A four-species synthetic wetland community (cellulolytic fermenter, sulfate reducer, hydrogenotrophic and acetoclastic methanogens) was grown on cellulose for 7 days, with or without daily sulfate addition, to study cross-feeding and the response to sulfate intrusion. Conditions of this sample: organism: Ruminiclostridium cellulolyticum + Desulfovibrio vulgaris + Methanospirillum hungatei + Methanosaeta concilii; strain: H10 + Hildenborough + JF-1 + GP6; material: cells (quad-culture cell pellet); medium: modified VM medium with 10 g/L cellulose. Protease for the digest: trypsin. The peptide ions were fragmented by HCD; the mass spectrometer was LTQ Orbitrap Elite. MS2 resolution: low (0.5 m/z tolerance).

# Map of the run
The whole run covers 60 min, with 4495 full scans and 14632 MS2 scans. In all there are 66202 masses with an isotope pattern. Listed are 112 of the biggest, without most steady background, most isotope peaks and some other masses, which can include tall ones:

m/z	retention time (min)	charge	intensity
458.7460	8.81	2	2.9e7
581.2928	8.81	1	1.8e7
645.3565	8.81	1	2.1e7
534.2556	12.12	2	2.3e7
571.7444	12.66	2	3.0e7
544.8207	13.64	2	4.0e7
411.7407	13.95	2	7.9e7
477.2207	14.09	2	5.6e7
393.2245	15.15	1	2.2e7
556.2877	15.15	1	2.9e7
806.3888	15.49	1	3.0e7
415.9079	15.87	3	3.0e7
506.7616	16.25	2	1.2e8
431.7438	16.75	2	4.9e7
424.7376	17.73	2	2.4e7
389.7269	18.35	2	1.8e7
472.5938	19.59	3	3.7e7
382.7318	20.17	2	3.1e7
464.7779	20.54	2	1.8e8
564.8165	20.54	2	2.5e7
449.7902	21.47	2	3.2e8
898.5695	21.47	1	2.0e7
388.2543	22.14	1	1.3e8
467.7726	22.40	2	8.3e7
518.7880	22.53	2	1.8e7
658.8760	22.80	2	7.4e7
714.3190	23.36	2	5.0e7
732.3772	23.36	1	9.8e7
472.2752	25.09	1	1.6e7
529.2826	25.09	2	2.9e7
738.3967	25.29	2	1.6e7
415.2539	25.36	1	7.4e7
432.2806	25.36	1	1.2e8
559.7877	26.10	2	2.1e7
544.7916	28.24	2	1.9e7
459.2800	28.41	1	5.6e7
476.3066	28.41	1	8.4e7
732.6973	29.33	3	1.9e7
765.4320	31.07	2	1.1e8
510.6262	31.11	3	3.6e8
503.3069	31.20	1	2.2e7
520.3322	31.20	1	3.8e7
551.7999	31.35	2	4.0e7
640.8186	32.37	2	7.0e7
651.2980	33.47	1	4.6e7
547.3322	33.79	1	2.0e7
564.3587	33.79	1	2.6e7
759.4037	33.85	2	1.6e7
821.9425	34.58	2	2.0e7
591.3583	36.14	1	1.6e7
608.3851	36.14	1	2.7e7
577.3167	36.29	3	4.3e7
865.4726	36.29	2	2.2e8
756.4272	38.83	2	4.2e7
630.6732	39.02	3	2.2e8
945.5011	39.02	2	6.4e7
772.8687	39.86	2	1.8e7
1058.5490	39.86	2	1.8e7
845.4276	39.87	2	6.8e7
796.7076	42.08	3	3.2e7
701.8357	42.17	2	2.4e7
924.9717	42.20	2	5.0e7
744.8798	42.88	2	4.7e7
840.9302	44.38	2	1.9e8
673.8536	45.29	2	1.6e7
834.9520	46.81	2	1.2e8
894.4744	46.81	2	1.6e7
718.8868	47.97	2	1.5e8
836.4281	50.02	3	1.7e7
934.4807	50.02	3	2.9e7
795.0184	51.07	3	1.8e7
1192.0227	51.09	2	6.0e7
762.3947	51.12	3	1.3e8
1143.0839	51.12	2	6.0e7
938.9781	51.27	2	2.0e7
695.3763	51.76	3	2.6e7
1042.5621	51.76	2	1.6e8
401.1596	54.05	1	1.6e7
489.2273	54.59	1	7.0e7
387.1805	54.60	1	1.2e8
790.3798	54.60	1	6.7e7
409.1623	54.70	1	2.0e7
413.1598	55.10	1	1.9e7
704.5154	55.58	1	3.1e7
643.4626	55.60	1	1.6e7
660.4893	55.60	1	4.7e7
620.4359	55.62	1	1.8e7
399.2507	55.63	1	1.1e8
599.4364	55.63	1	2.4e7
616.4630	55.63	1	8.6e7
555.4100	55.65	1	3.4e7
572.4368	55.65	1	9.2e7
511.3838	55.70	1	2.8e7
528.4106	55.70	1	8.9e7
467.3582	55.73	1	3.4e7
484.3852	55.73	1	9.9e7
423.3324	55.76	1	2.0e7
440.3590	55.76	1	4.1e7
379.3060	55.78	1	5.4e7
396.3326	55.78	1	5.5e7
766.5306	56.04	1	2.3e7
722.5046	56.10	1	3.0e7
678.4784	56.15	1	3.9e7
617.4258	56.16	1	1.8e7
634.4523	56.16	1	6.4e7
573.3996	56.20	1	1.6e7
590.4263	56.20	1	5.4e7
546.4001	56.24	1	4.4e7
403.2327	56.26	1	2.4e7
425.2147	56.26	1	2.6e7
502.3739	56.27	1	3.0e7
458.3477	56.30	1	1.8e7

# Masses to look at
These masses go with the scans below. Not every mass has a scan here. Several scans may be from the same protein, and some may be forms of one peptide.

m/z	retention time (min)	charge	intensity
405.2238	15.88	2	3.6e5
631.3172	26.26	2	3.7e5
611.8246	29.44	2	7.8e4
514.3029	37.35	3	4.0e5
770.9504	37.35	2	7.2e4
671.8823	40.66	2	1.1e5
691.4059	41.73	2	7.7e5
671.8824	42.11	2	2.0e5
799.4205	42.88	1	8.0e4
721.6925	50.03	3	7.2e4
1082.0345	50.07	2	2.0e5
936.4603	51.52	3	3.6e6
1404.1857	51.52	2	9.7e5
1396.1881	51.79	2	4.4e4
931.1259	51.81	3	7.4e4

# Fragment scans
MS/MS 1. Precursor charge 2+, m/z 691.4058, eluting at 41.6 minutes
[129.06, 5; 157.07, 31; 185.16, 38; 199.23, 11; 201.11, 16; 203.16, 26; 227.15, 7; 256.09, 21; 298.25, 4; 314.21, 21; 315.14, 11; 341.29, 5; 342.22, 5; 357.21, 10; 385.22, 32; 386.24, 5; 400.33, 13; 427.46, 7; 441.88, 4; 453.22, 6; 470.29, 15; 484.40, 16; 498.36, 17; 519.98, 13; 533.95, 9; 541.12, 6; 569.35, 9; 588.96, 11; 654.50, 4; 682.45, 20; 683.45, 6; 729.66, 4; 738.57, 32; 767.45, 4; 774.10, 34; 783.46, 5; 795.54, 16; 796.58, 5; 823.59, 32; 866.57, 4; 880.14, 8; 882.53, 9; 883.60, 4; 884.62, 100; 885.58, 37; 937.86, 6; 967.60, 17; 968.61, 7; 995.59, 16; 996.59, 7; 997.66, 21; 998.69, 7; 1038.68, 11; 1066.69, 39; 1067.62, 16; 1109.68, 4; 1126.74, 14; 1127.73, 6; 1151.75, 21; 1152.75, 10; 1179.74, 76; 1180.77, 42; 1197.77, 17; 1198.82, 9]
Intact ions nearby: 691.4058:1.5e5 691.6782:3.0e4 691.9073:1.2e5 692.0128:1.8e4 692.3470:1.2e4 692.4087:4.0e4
Ion assignments: 203.16 (y2 +IA), 884.62 (y8), 997.66 (y9 +L), 1126.74 (y10 +E), 1197.77 (y11 +A), 185.16 (b2 +AL), 256.09 (b3 +A), 385.22 (b4 +E), 498.36 (b5 +L), 967.60 (b9), 484.40 (b9 2+), 1066.69 (b10 +V), 533.95 (b10 2+), 1179.74 (b11 +L), 298.25 (y3-H2O), 866.57 (y8-H2O), 1109.68 (y10-NH3), 157.07 (a2), 357.21 (a4), 470.29 (a5), 654.50 (a7), 1038.68 (a10), 1151.75 (a11), 386.24 (b4 iso1), 885.58 (y8 iso1), 968.61 (b9 iso1), 998.69 (y9 iso1), 1067.62 (b10 iso1), 1127.73 (y10 iso1), 1180.77 (b11 iso1), 1198.82 (y11 iso1)
Candidate: ALAELPSREVLIA (99%)
From: Large ribosomal subunit protein uL10 (rplJ, B8I5N0)

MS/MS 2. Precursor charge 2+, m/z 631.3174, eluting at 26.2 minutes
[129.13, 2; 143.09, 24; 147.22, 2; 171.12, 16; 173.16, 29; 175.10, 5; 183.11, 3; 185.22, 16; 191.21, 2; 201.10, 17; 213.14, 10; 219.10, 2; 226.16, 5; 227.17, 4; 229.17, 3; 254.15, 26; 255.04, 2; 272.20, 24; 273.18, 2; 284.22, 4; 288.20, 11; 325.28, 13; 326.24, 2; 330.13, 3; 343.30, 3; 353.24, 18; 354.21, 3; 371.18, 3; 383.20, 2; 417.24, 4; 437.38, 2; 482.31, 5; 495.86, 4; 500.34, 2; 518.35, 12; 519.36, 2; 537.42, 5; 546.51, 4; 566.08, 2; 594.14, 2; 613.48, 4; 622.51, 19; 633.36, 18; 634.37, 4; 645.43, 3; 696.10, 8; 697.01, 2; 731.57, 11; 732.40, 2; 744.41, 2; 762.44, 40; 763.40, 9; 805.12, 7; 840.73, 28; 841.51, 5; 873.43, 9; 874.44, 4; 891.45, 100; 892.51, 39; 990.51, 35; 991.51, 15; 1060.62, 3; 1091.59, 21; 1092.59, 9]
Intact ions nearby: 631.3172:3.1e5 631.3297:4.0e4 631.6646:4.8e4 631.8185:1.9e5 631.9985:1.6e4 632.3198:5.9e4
Ion assignments: 175.10 (y1 +R), 288.20 (y2 +L), 417.24 (y3 +E), 518.35 (y4 +T), 633.36 (y5 +D), 762.44 (y6 +Q[Deamidated]), 891.45 (y7 +E), 990.51 (y8 +V), 495.86 (y8 2+), 1091.59 (y9 +T), 171.12 (b2 +GL), 272.20 (b3 +T), 371.18 (b4 +V), 873.43 (y7-H2O), 254.15 (b3-H2O), 353.24 (b4-H2O), 482.31 (b5-H2O), 143.09 (a2), 343.30 (a4), 622.51 (precursor-H2O 2+), 519.36 (y4 iso1), 634.37 (y5 iso1), 763.40 (y6 iso1), 892.51 (y7 iso1), 991.51 (y8 iso1), 1092.59 (y9 iso1)
Candidate: GLTVEQ[Deamidated]DTELR (98%)
From: Large ribosomal subunit protein uL10 (rplJ, B8I5N0)

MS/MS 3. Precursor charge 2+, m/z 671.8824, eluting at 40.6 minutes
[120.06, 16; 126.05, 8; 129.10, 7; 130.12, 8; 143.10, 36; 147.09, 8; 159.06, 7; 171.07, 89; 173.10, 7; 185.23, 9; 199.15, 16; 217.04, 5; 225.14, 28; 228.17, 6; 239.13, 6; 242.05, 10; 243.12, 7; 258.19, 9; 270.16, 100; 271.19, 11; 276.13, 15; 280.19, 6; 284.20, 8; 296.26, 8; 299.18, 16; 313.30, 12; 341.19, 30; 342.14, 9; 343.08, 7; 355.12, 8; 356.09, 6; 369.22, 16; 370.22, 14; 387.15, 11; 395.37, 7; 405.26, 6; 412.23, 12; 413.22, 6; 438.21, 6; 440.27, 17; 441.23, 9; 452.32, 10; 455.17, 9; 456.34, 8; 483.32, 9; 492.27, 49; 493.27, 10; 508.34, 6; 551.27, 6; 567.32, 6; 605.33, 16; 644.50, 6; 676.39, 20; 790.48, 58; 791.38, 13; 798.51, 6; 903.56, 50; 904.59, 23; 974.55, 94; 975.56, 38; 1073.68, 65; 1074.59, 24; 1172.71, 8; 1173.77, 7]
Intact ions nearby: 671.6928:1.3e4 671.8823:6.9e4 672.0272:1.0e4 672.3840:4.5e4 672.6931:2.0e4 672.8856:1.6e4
Ion assignments: 147.09 (y1 +K), 276.13 (y2 +Q[Deamidated]), 405.26 (y3 +E), 492.27 (y4 +S), 605.33 (y5 +I), 676.39 (y6 +A), 790.48 (y7 +N), 903.56 (y8 +L), 452.32 (y8 2+), 974.55 (y9 +A), 1073.68 (y10 +V), 1172.71 (y11 +V), 171.07 (b2 +GL), 270.16 (b3 +V), 369.22 (b4 +V), 440.27 (b5 +A), 129.10 (y1-H2O), 130.12 (y1-NH3), 258.19 (y2-H2O), 143.10 (a2), 341.19 (a4), 412.23 (a5), 493.27 (y4 iso1), 791.38 (y7 iso1), 904.59 (y8 iso1), 975.56 (y9 iso1), 1074.59 (y10 iso1), 1173.77 (y11 iso1)
Candidate: GLVVALNAISEQ[Deamidated]K (99%)
From: Large ribosomal subunit protein uL10 (rplJ, B8I5N0)

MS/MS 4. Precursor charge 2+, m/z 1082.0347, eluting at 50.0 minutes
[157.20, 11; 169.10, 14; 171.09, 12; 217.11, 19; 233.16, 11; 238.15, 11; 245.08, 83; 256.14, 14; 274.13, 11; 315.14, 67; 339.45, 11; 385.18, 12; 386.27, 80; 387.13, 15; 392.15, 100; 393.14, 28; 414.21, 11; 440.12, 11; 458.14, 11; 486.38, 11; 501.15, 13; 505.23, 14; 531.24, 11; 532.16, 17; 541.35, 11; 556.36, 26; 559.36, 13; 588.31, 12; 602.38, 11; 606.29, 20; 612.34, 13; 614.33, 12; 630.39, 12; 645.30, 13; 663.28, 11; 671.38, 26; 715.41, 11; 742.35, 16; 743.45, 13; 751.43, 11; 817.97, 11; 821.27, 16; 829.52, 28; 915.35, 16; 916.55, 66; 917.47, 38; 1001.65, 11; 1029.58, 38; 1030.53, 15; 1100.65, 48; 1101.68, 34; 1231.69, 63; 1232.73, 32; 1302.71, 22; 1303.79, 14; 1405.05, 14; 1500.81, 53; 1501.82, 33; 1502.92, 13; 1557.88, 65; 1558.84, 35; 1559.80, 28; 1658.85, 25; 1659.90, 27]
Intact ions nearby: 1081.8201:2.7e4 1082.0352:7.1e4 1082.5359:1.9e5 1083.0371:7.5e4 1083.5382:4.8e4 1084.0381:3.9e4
Ion assignments: 315.14 (y3 +PAK), 386.27 (y4 +A), 556.36 (y6 +AV), 671.38 (y7 +D), 829.52 (y9 +SA), 916.55 (y10 +S), 1029.58 (y11 +I), 1100.65 (y12 +A), 1231.69 (y13 +M), 1302.71 (y14 +A), 1500.81 (y16 +PT), 1557.88 (y17 +G), 1658.85 (y18 +T), 245.08 (b2 +DE), 392.15 (b3 +F), 505.23 (b4 +L), 606.29 (b5 +T), 663.28 (b6 +G), 588.31 (b5-H2O), 645.30 (b6-H2O), 217.11 (a2), 742.35 (b7-H2O or y8), 387.13 (y4 iso1), 393.14 (b3 iso1), 917.47 (y10 iso1), 1030.53 (y11 iso1), 1101.68 (y12 iso1), 1232.73 (y13 iso1), 1303.79 (y14 iso1), 1501.82 (y16 iso1), 1558.84 (y17 iso1), 1659.90 (y18 iso1)
Candidate: DEFLTGPTAMAISSADAVAPAK (99%)
From: Large ribosomal subunit protein uL10 (rplJ, B8I5N0)

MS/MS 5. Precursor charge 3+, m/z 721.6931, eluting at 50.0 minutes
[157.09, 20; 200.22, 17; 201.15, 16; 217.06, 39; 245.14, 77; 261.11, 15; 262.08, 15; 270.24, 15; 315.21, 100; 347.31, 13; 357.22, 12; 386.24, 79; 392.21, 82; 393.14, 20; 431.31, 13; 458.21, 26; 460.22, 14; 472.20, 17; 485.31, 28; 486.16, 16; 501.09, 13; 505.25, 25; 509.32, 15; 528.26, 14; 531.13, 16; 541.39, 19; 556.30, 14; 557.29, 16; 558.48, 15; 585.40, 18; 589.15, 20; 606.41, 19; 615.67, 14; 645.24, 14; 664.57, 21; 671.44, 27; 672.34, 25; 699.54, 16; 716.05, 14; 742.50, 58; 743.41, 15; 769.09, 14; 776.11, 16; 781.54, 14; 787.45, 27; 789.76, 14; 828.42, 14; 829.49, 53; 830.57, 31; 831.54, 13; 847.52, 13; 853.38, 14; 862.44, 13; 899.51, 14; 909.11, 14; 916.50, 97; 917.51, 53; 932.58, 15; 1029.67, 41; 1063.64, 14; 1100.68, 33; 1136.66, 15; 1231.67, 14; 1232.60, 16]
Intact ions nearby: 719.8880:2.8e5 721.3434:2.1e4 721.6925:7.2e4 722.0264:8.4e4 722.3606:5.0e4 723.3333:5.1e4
The same neutral mass as scan 4, at another charge and at about the same time. The peaks in common include that scan's y4, y6, y7, y9, y10, y11, y12 and y13.
Ion assignments: 315.21 (y3 +PAK), 386.24 (y4 +A), 485.31 (y5 +V), 556.30 (y6 +A), 671.44 (y7 +D), 742.50 (y8 +A), 829.49 (y9 +S), 916.50 (y10 +S), 1029.67 (y11 +I), 1100.68 (y12 +A), 1231.67 (y13 +M), 245.14 (b2 +DE), 392.21 (b3 +F), 505.25 (b4 +L), 606.41 (b5 +T), 932.58 (b9), 1063.64 (b10 +M), 200.22 (y2-H2O), 899.51 (y10-NH3), 217.06 (a2), 716.05 (precursor-H2O 3+), 393.14 (b3 iso1), 743.41 (y8 iso1), 830.57 (y9 iso1), 917.51 (y10 iso1)
Candidate: DEFLTGPTAMAISSADAVAPAK (99%)
From: Large ribosomal subunit protein uL10 (rplJ, B8I5N0)

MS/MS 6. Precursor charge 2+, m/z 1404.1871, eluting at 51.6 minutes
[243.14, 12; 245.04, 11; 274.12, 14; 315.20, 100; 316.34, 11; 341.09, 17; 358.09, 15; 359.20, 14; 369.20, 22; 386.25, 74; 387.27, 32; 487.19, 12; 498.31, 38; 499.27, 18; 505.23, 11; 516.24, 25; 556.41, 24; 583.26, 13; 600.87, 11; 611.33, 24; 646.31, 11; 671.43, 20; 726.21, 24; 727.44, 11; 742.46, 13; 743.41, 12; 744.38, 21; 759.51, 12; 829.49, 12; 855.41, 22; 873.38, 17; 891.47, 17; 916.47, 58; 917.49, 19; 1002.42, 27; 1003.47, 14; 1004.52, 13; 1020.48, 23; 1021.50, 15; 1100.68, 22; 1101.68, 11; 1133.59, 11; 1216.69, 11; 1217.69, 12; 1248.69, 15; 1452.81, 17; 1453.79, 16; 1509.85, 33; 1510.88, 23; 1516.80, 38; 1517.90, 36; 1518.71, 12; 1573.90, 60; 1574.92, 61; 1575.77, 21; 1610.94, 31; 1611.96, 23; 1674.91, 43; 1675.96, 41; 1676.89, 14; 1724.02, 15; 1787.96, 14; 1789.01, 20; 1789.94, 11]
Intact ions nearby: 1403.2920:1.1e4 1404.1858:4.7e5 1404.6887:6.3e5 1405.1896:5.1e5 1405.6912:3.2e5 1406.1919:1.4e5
Relative to scan 5, the neutral mass is about 644.30 Da heavier. The peaks in common include that scan's y3, y4, y6, y7, y8, y9, y10 and y12.
Ion assignments: 315.20 (y3 +PAK), 386.25 (y4 +A), 556.41 (y6 +AV), 671.43 (y7 +D), 742.46 (y8 +A), 829.49 (y9 +S), 916.47 (y10 +S), 1100.68 (y12 +AI), 1516.80 (y16), 1573.90 (y17 +G), 1674.91 (y18 +T), 1787.96 (y19 +L), 274.12 (b3 +ESG), 516.24 (b5 +LE), 744.38 (b7 +LD), 873.38 (b8 +E), 1020.48 (b9 +F), 1133.59 (b10 +L), 498.31 (b5-H2O), 611.33 (b6-H2O), 855.41 (b8-H2O), 1002.42 (b9-H2O), 1216.69 (b11-H2O), 369.20 (b4-H2O or y4-NH3), 917.49 (y10 iso1), 1003.47 (b9-H2O iso1), 1021.50 (b9 iso1), 1101.68 (y12 iso1), 1517.90 (y16 iso1), 1574.92 (y17 iso1), 1675.96 (y18 iso1)
Candidate: ESGLELDEFLTGPTAM[Oxidation]AISSADAVAPAK (99%)
From: Large ribosomal subunit protein uL10 (rplJ, B8I5N0)

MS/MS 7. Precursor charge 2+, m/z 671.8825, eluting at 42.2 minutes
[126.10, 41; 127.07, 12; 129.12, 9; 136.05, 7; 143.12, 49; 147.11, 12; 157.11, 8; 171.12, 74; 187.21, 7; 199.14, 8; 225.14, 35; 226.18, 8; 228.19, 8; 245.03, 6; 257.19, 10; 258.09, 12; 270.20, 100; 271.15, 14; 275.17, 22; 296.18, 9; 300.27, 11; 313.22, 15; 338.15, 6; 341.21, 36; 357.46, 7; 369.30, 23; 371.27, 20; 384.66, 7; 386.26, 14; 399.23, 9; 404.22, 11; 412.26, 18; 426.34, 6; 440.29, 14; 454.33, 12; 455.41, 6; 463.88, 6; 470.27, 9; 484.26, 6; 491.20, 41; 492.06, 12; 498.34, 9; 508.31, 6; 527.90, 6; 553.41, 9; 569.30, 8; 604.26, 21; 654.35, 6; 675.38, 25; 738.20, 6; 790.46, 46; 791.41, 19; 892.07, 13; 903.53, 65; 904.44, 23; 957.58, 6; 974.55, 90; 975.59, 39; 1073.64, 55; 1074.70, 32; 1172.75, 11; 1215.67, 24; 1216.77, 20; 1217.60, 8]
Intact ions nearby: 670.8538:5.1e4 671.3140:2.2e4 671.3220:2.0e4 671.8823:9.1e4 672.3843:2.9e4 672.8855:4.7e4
The same precursor as scan 3, but 2 min later. A modification may sit on another residue here, which would move the fragments between the two sites. The peaks in common include that scan's b4, b5, y1, y7, y8, y9, y10 and y11.
Ion assignments: 147.11 (y1 +K), 275.17 (y2 +Q), 404.22 (y3 +E), 491.20 (y4 +S), 604.26 (y5 +I), 675.38 (y6 +A), 338.15 (y6 2+), 790.46 (y7 +N[Deamidated]), 903.53 (y8 +L), 974.55 (y9 +A), 1073.64 (y10 +V), 1172.75 (y11 +V), 171.12 (b2 +GL), 270.20 (b3 +V), 369.30 (b4 +V), 440.29 (b5 +A), 553.41 (b6 +L), 129.12 (y1-H2O), 257.19 (y2-H2O), 258.09 (y2-NH3), 386.26 (y3-H2O), 957.58 (y9-NH3), 143.12 (a2), 412.26 (a5), 492.06 (y4 iso1), 791.41 (y7 iso1), 904.44 (y8 iso1), 975.59 (y9 iso1), 1074.70 (y10 iso1)
Candidate: GLVVALN[Deamidated]AISEQK (99%)
From: Large ribosomal subunit protein uL10 (rplJ, B8I5N0)

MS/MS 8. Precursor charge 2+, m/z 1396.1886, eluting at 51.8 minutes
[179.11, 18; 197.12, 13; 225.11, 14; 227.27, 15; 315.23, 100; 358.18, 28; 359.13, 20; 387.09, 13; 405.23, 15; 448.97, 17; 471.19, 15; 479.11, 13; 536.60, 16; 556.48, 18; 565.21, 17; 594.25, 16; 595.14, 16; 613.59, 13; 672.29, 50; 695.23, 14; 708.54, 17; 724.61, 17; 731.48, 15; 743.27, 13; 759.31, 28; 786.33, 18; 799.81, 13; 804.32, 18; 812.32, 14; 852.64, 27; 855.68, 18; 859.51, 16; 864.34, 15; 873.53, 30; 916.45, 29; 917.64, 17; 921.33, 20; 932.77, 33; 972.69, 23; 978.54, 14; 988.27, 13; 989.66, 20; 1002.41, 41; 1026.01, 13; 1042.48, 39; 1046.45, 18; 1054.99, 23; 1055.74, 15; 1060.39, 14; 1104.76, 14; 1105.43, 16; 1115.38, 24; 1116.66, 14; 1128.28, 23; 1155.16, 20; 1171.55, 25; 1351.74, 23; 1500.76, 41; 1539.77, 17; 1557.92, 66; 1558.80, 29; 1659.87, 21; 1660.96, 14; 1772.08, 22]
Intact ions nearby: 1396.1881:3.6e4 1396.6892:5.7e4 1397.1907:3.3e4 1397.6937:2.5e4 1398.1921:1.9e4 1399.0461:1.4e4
Against scan 6, the neutral mass is about 16.00 Da lighter. Shared peaks include scan 6's b8, y3, y6 and y10. Moved by the same mass: scan 6's y16 to 1500.76, y17 to 1557.92, y19 to 1772.08.
Ion assignments: 315.23 (y3 +PAK), 556.48 (y6 +AVA), 916.45 (y10), 1500.76 (y16), 1557.92 (y17 +G), 1772.08 (y19 +LT), 387.09 (b4), 873.53 (b8), 1539.77 (y17-H2O), 1002.41 (b9-H2O), 917.64 (y10 iso1), 1558.80 (y17 iso1)
Candidate: ESGLELDEFLTGPTAMAISSADAVAPAK (90%)
From: Large ribosomal subunit protein uL10 (rplJ, B8I5N0)

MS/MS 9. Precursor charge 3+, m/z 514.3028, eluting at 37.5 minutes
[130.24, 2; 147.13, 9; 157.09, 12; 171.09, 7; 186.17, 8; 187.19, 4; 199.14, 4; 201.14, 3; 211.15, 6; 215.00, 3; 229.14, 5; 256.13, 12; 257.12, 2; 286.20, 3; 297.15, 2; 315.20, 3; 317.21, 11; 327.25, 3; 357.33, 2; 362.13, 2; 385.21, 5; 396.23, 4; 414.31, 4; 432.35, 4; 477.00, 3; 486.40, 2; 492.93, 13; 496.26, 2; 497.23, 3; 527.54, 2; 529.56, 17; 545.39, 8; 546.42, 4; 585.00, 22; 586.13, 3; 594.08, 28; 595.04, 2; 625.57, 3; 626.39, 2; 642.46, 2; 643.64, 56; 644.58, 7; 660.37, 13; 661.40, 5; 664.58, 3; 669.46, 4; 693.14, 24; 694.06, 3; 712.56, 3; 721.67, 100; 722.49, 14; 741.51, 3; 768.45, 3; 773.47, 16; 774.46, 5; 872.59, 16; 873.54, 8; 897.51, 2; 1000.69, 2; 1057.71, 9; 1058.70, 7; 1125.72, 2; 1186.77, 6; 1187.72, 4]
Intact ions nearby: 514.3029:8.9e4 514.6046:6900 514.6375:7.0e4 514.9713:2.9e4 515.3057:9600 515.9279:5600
Ion assignments: 147.13 (y1 +K), 317.21 (y3 +GI), 545.39 (y5 +LD), 660.37 (y6 +D), 773.47 (y7 +I), 872.59 (y8 +V), 1000.69 (y9 +K), 1057.71 (y10 +G), 529.56 (y10 2+), 1186.77 (y11 +E), 594.08 (y11 2+), 643.64 (y12 2+ +V), 693.14 (y13 2+ +V), 721.67 (y14 2+ +G), 157.09 (b2 +VG), 256.13 (b3 +V), 669.46 (b7), 768.45 (b8 +V), 414.31 (y4-H2O), 642.46 (y6-H2O), 585.00 (y11-H2O 2+), 661.40 (y6 iso1), 774.46 (y7 iso1), 873.54 (y8 iso1), 1058.70 (y10 iso1), 1187.72 (y11 iso1)
Candidate: VGVVEGKVIDLDGIK (98%)
From: Large ribosomal subunit protein uL10 (rplJ, B8I5N0)

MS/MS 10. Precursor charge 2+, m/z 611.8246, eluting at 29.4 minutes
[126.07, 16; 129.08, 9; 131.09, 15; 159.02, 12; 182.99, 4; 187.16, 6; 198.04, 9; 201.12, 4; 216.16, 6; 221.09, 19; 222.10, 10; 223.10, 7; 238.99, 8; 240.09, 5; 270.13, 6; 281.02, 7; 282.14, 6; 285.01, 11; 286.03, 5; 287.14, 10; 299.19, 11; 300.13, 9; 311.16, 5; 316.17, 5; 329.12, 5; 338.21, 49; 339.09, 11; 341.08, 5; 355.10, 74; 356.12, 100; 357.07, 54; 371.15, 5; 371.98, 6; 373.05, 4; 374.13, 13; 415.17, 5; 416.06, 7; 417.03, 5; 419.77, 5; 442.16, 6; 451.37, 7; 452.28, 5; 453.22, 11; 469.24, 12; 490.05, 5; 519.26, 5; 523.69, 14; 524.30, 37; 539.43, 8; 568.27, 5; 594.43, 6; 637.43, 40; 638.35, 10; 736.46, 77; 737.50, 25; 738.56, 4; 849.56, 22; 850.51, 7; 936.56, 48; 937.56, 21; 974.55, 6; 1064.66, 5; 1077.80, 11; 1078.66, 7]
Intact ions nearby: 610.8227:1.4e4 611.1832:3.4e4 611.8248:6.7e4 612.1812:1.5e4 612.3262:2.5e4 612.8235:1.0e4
Ion assignments: 338.21 (y2 +YR), 453.22 (y3 +D), 524.30 (y4 +A), 637.43 (y5 +L), 736.46 (y6 +V), 849.56 (y7 +I), 936.56 (y8 +S), 1064.66 (y9 +Q), 159.02 (b2 +SA), 287.14 (b3 +Q), 374.13 (b4 +S), 270.13 (b3-NH3), 356.12 (b4-H2O), 469.24 (b5-H2O), 131.09 (a2), 638.35 (y5 iso1), 737.50 (y6 iso1), 850.51 (y7 iso1), 937.56 (y8 iso1)
Candidate: SAQSIVLADYR (99%)
From: Large ribosomal subunit protein uL10 (rplJ, B8I5N0)

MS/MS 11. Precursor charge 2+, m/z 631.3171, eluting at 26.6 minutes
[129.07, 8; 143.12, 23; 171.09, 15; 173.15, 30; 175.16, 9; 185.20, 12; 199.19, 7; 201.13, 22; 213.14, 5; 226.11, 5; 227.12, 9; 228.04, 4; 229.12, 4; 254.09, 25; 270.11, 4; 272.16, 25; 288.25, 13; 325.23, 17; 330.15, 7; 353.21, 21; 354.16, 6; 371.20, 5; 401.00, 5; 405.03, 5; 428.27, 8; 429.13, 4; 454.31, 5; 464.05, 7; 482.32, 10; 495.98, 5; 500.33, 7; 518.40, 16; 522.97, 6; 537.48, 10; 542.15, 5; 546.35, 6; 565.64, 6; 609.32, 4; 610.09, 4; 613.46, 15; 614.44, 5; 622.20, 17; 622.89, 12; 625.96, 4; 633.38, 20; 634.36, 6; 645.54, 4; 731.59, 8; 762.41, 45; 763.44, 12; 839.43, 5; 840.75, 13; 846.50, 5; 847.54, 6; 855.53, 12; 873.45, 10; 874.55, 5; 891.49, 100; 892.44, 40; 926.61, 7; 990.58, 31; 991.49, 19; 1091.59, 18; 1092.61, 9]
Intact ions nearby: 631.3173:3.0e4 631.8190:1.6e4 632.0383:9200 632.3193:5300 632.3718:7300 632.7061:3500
Same precursor as scan 2 and at about the same time. The peaks in common include that scan's y2, y4, y5, y6, y7, y8, y8 2+ and y9.
Ion assignments: 175.16 (y1 +R), 288.25 (y2 +L), 518.40 (y4 +TE), 633.38 (y5 +D), 762.41 (y6 +Q[Deamidated]), 891.49 (y7 +E), 990.58 (y8 +V), 495.98 (y8 2+), 1091.59 (y9 +T), 546.35 (y9 2+), 171.09 (b2 +GL), 272.16 (b3 +T), 371.20 (b4 +V), 873.45 (y7-H2O), 537.48 (y9-H2O 2+), 254.09 (b3-H2O), 353.21 (b4-H2O), 482.32 (b5-H2O), 143.12 (a2), 622.20 (precursor-H2O 2+), 354.16 (b4-H2O iso1), 634.36 (y5 iso1), 763.44 (y6 iso1), 874.55 (y7-H2O iso1), 892.44 (y7 iso1), 991.49 (y8 iso1), 1092.61 (y9 iso1)
Candidate: GLTVEQ[Deamidated]DTELR (98%)
From: Large ribosomal subunit protein uL10 (rplJ, B8I5N0)

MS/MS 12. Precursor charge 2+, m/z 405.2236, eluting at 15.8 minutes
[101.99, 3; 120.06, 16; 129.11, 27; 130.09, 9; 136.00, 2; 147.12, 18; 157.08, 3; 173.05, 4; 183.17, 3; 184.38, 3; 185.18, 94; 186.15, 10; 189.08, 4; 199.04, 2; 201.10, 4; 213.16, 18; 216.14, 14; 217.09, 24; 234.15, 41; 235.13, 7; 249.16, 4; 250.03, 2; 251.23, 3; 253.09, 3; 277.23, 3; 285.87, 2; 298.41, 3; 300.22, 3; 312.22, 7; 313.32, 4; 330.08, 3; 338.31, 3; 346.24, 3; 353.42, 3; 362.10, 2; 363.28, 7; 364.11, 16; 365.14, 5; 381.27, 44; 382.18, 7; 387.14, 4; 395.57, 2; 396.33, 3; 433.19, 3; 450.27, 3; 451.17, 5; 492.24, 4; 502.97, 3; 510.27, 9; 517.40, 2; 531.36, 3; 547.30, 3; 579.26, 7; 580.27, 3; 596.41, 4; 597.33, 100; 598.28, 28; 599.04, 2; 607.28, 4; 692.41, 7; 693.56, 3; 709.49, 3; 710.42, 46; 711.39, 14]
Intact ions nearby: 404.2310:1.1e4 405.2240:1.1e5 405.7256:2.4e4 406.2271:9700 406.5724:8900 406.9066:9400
Ion assignments: 147.12 (y1 +K), 234.15 (y2 +S), 381.27 (y3 +F), 510.27 (y4 +E), 597.33 (y5 +S), 710.42 (y6 +L), 213.16 (b2 +VL), 300.22 (b3 +S), 129.11 (y1-H2O), 216.14 (y2-H2O), 217.09 (y2-NH3), 364.11 (y3-NH3), 492.24 (y4-H2O), 579.26 (y5-H2O), 692.41 (y6-H2O), 185.18 (a2), 120.06 (imm. F), 365.14 (y3-NH3 iso1), 382.18 (y3 iso1), 598.28 (y5 iso1), 693.56 (y6-H2O iso1), 711.39 (y6 iso1)
Candidate: VLSEFSK (99%)
From: Large ribosomal subunit protein uL10 (rplJ, B8I5N0)

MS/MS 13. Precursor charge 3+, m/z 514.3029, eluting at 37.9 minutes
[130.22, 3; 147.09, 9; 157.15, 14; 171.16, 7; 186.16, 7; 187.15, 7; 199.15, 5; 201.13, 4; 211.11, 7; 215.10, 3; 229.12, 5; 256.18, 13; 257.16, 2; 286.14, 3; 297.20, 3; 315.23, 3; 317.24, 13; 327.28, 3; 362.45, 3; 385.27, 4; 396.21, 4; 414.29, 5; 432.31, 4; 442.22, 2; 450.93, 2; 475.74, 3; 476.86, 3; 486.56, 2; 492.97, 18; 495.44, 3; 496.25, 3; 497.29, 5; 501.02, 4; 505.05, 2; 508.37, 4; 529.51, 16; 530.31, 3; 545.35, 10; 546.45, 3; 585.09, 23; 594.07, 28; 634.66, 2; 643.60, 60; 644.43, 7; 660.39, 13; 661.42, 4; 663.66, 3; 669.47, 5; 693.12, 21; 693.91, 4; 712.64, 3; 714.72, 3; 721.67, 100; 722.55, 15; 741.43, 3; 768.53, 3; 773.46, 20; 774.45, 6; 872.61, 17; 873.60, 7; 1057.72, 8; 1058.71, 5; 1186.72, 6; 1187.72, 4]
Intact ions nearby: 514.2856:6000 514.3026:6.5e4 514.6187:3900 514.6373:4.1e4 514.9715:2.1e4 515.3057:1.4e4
Same precursor as scan 9 and at about the same time. The peaks in common include scan 9's y8, y10, y10 2+, y11, y11 2+, y12 2+, y13 2+ and y14 2+.
Ion assignments: 147.09 (y1 +K), 317.24 (y3 +GI), 432.31 (y4 +D), 545.35 (y5 +L), 660.39 (y6 +D), 773.46 (y7 +I), 872.61 (y8 +V), 501.02 (y9 2+ +K), 1057.72 (y10 +G), 529.51 (y10 2+), 1186.72 (y11 +E), 594.07 (y11 2+), 643.60 (y12 2+ +V), 693.12 (y13 2+ +V), 721.67 (y14 2+ +G), 157.15 (b2 +VG), 256.18 (b3 +V), 669.47 (b7), 768.53 (b8 +V), 414.29 (y4-H2O), 585.09 (y11-H2O 2+), 546.45 (y5 iso1), 661.42 (y6 iso1), 774.45 (y7 iso1), 873.60 (y8 iso1), 1058.71 (y10 iso1), 1187.72 (y11 iso1)
Candidate: VGVVEGKVIDLDGIK (98%)
From: Large ribosomal subunit protein uL10 (rplJ, B8I5N0)

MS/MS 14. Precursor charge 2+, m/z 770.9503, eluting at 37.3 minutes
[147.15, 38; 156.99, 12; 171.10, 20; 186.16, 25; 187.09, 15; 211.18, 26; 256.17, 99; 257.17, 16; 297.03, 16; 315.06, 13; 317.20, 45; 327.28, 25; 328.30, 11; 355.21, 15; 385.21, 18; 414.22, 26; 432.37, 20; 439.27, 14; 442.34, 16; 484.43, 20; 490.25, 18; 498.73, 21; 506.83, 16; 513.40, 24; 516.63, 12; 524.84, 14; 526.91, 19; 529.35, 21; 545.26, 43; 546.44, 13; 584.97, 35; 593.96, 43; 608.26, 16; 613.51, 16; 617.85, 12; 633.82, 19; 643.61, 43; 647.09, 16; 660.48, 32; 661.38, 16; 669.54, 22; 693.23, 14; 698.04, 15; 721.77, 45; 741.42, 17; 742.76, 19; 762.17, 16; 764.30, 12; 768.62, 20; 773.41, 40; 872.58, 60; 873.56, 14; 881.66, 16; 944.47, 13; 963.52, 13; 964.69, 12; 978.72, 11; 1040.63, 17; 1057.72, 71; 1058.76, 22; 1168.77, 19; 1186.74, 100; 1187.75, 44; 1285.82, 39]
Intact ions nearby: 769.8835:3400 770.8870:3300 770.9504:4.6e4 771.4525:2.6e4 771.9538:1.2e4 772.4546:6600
The same neutral mass as scan 9, at another charge and at about the same time. The peaks in common include that scan's y8, y10, y10 2+, y11, y11 2+, y12 2+, y13 2+ and y14 2+.
Ion assignments: 147.15 (y1 +K), 317.20 (y3 +GI), 432.37 (y4 +D), 545.26 (y5 +L), 660.48 (y6 +D), 773.41 (y7 +I), 872.58 (y8 +V), 1057.72 (y10 +GK), 529.35 (y10 2+), 1186.74 (y11 +E), 593.96 (y11 2+), 1285.82 (y12 +V), 643.61 (y12 2+), 693.23 (y13 2+ +V), 721.77 (y14 2+ +G), 156.99 (b2 +VG), 256.17 (b3 +V), 355.21 (b4 +V), 484.43 (b5 +E), 669.54 (b7 +GK), 768.62 (b8 +V), 881.66 (b9 +I), 414.22 (y4-H2O), 1040.63 (y10-NH3), 1168.77 (y11-H2O), 978.72 (b10-H2O), 327.28 (a4), 513.40 (a6), 762.17 (precursor-H2O 2+), 546.44 (y5 iso1), 661.38 (y6 iso1), 873.56 (y8 iso1), 1058.76 (y10 iso1), 1187.75 (y11 iso1)
Candidate: VGVVEGKVIDLDGIK (99%)
From: Large ribosomal subunit protein uL10 (rplJ, B8I5N0)

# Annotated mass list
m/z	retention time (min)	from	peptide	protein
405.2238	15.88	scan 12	VLSEFSK	rplJ
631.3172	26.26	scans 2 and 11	GLTVEQ[Deamidated]DTELR	rplJ
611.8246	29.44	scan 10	SAQSIVLADYR	rplJ
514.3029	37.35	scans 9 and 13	VGVVEGKVIDLDGIK	rplJ
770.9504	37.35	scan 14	VGVVEGKVIDLDGIK	rplJ
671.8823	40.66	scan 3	GLVVALNAISEQ[Deamidated]K	rplJ
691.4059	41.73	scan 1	ALAELPSREVLIA	rplJ
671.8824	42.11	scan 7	GLVVALN[Deamidated]AISEQK	rplJ
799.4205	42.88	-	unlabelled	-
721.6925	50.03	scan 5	DEFLTGPTAMAISSADAVAPAK	rplJ
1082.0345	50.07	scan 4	DEFLTGPTAMAISSADAVAPAK	rplJ
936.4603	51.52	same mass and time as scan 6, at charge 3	ESGLELDEFLTGPTAM[Oxidation]AISSADAVAPAK	rplJ
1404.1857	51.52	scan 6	ESGLELDEFLTGPTAM[Oxidation]AISSADAVAPAK	rplJ
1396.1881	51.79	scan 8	ESGLELDEFLTGPTAMAISSADAVAPAK	rplJ
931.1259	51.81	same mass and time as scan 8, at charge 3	ESGLELDEFLTGPTAMAISSADAVAPAK	rplJ

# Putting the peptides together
- Scans 1, 2, 3, 4, 5, 6, 7, 8, 9, 10, 11, 12, 13 and 14: 8 peptides of Large ribosomal subunit protein uL10 (rplJ, B8I5N0). These scans cover residues 23-44, 68-102, 111-138 and 161-173 of its 176 residues.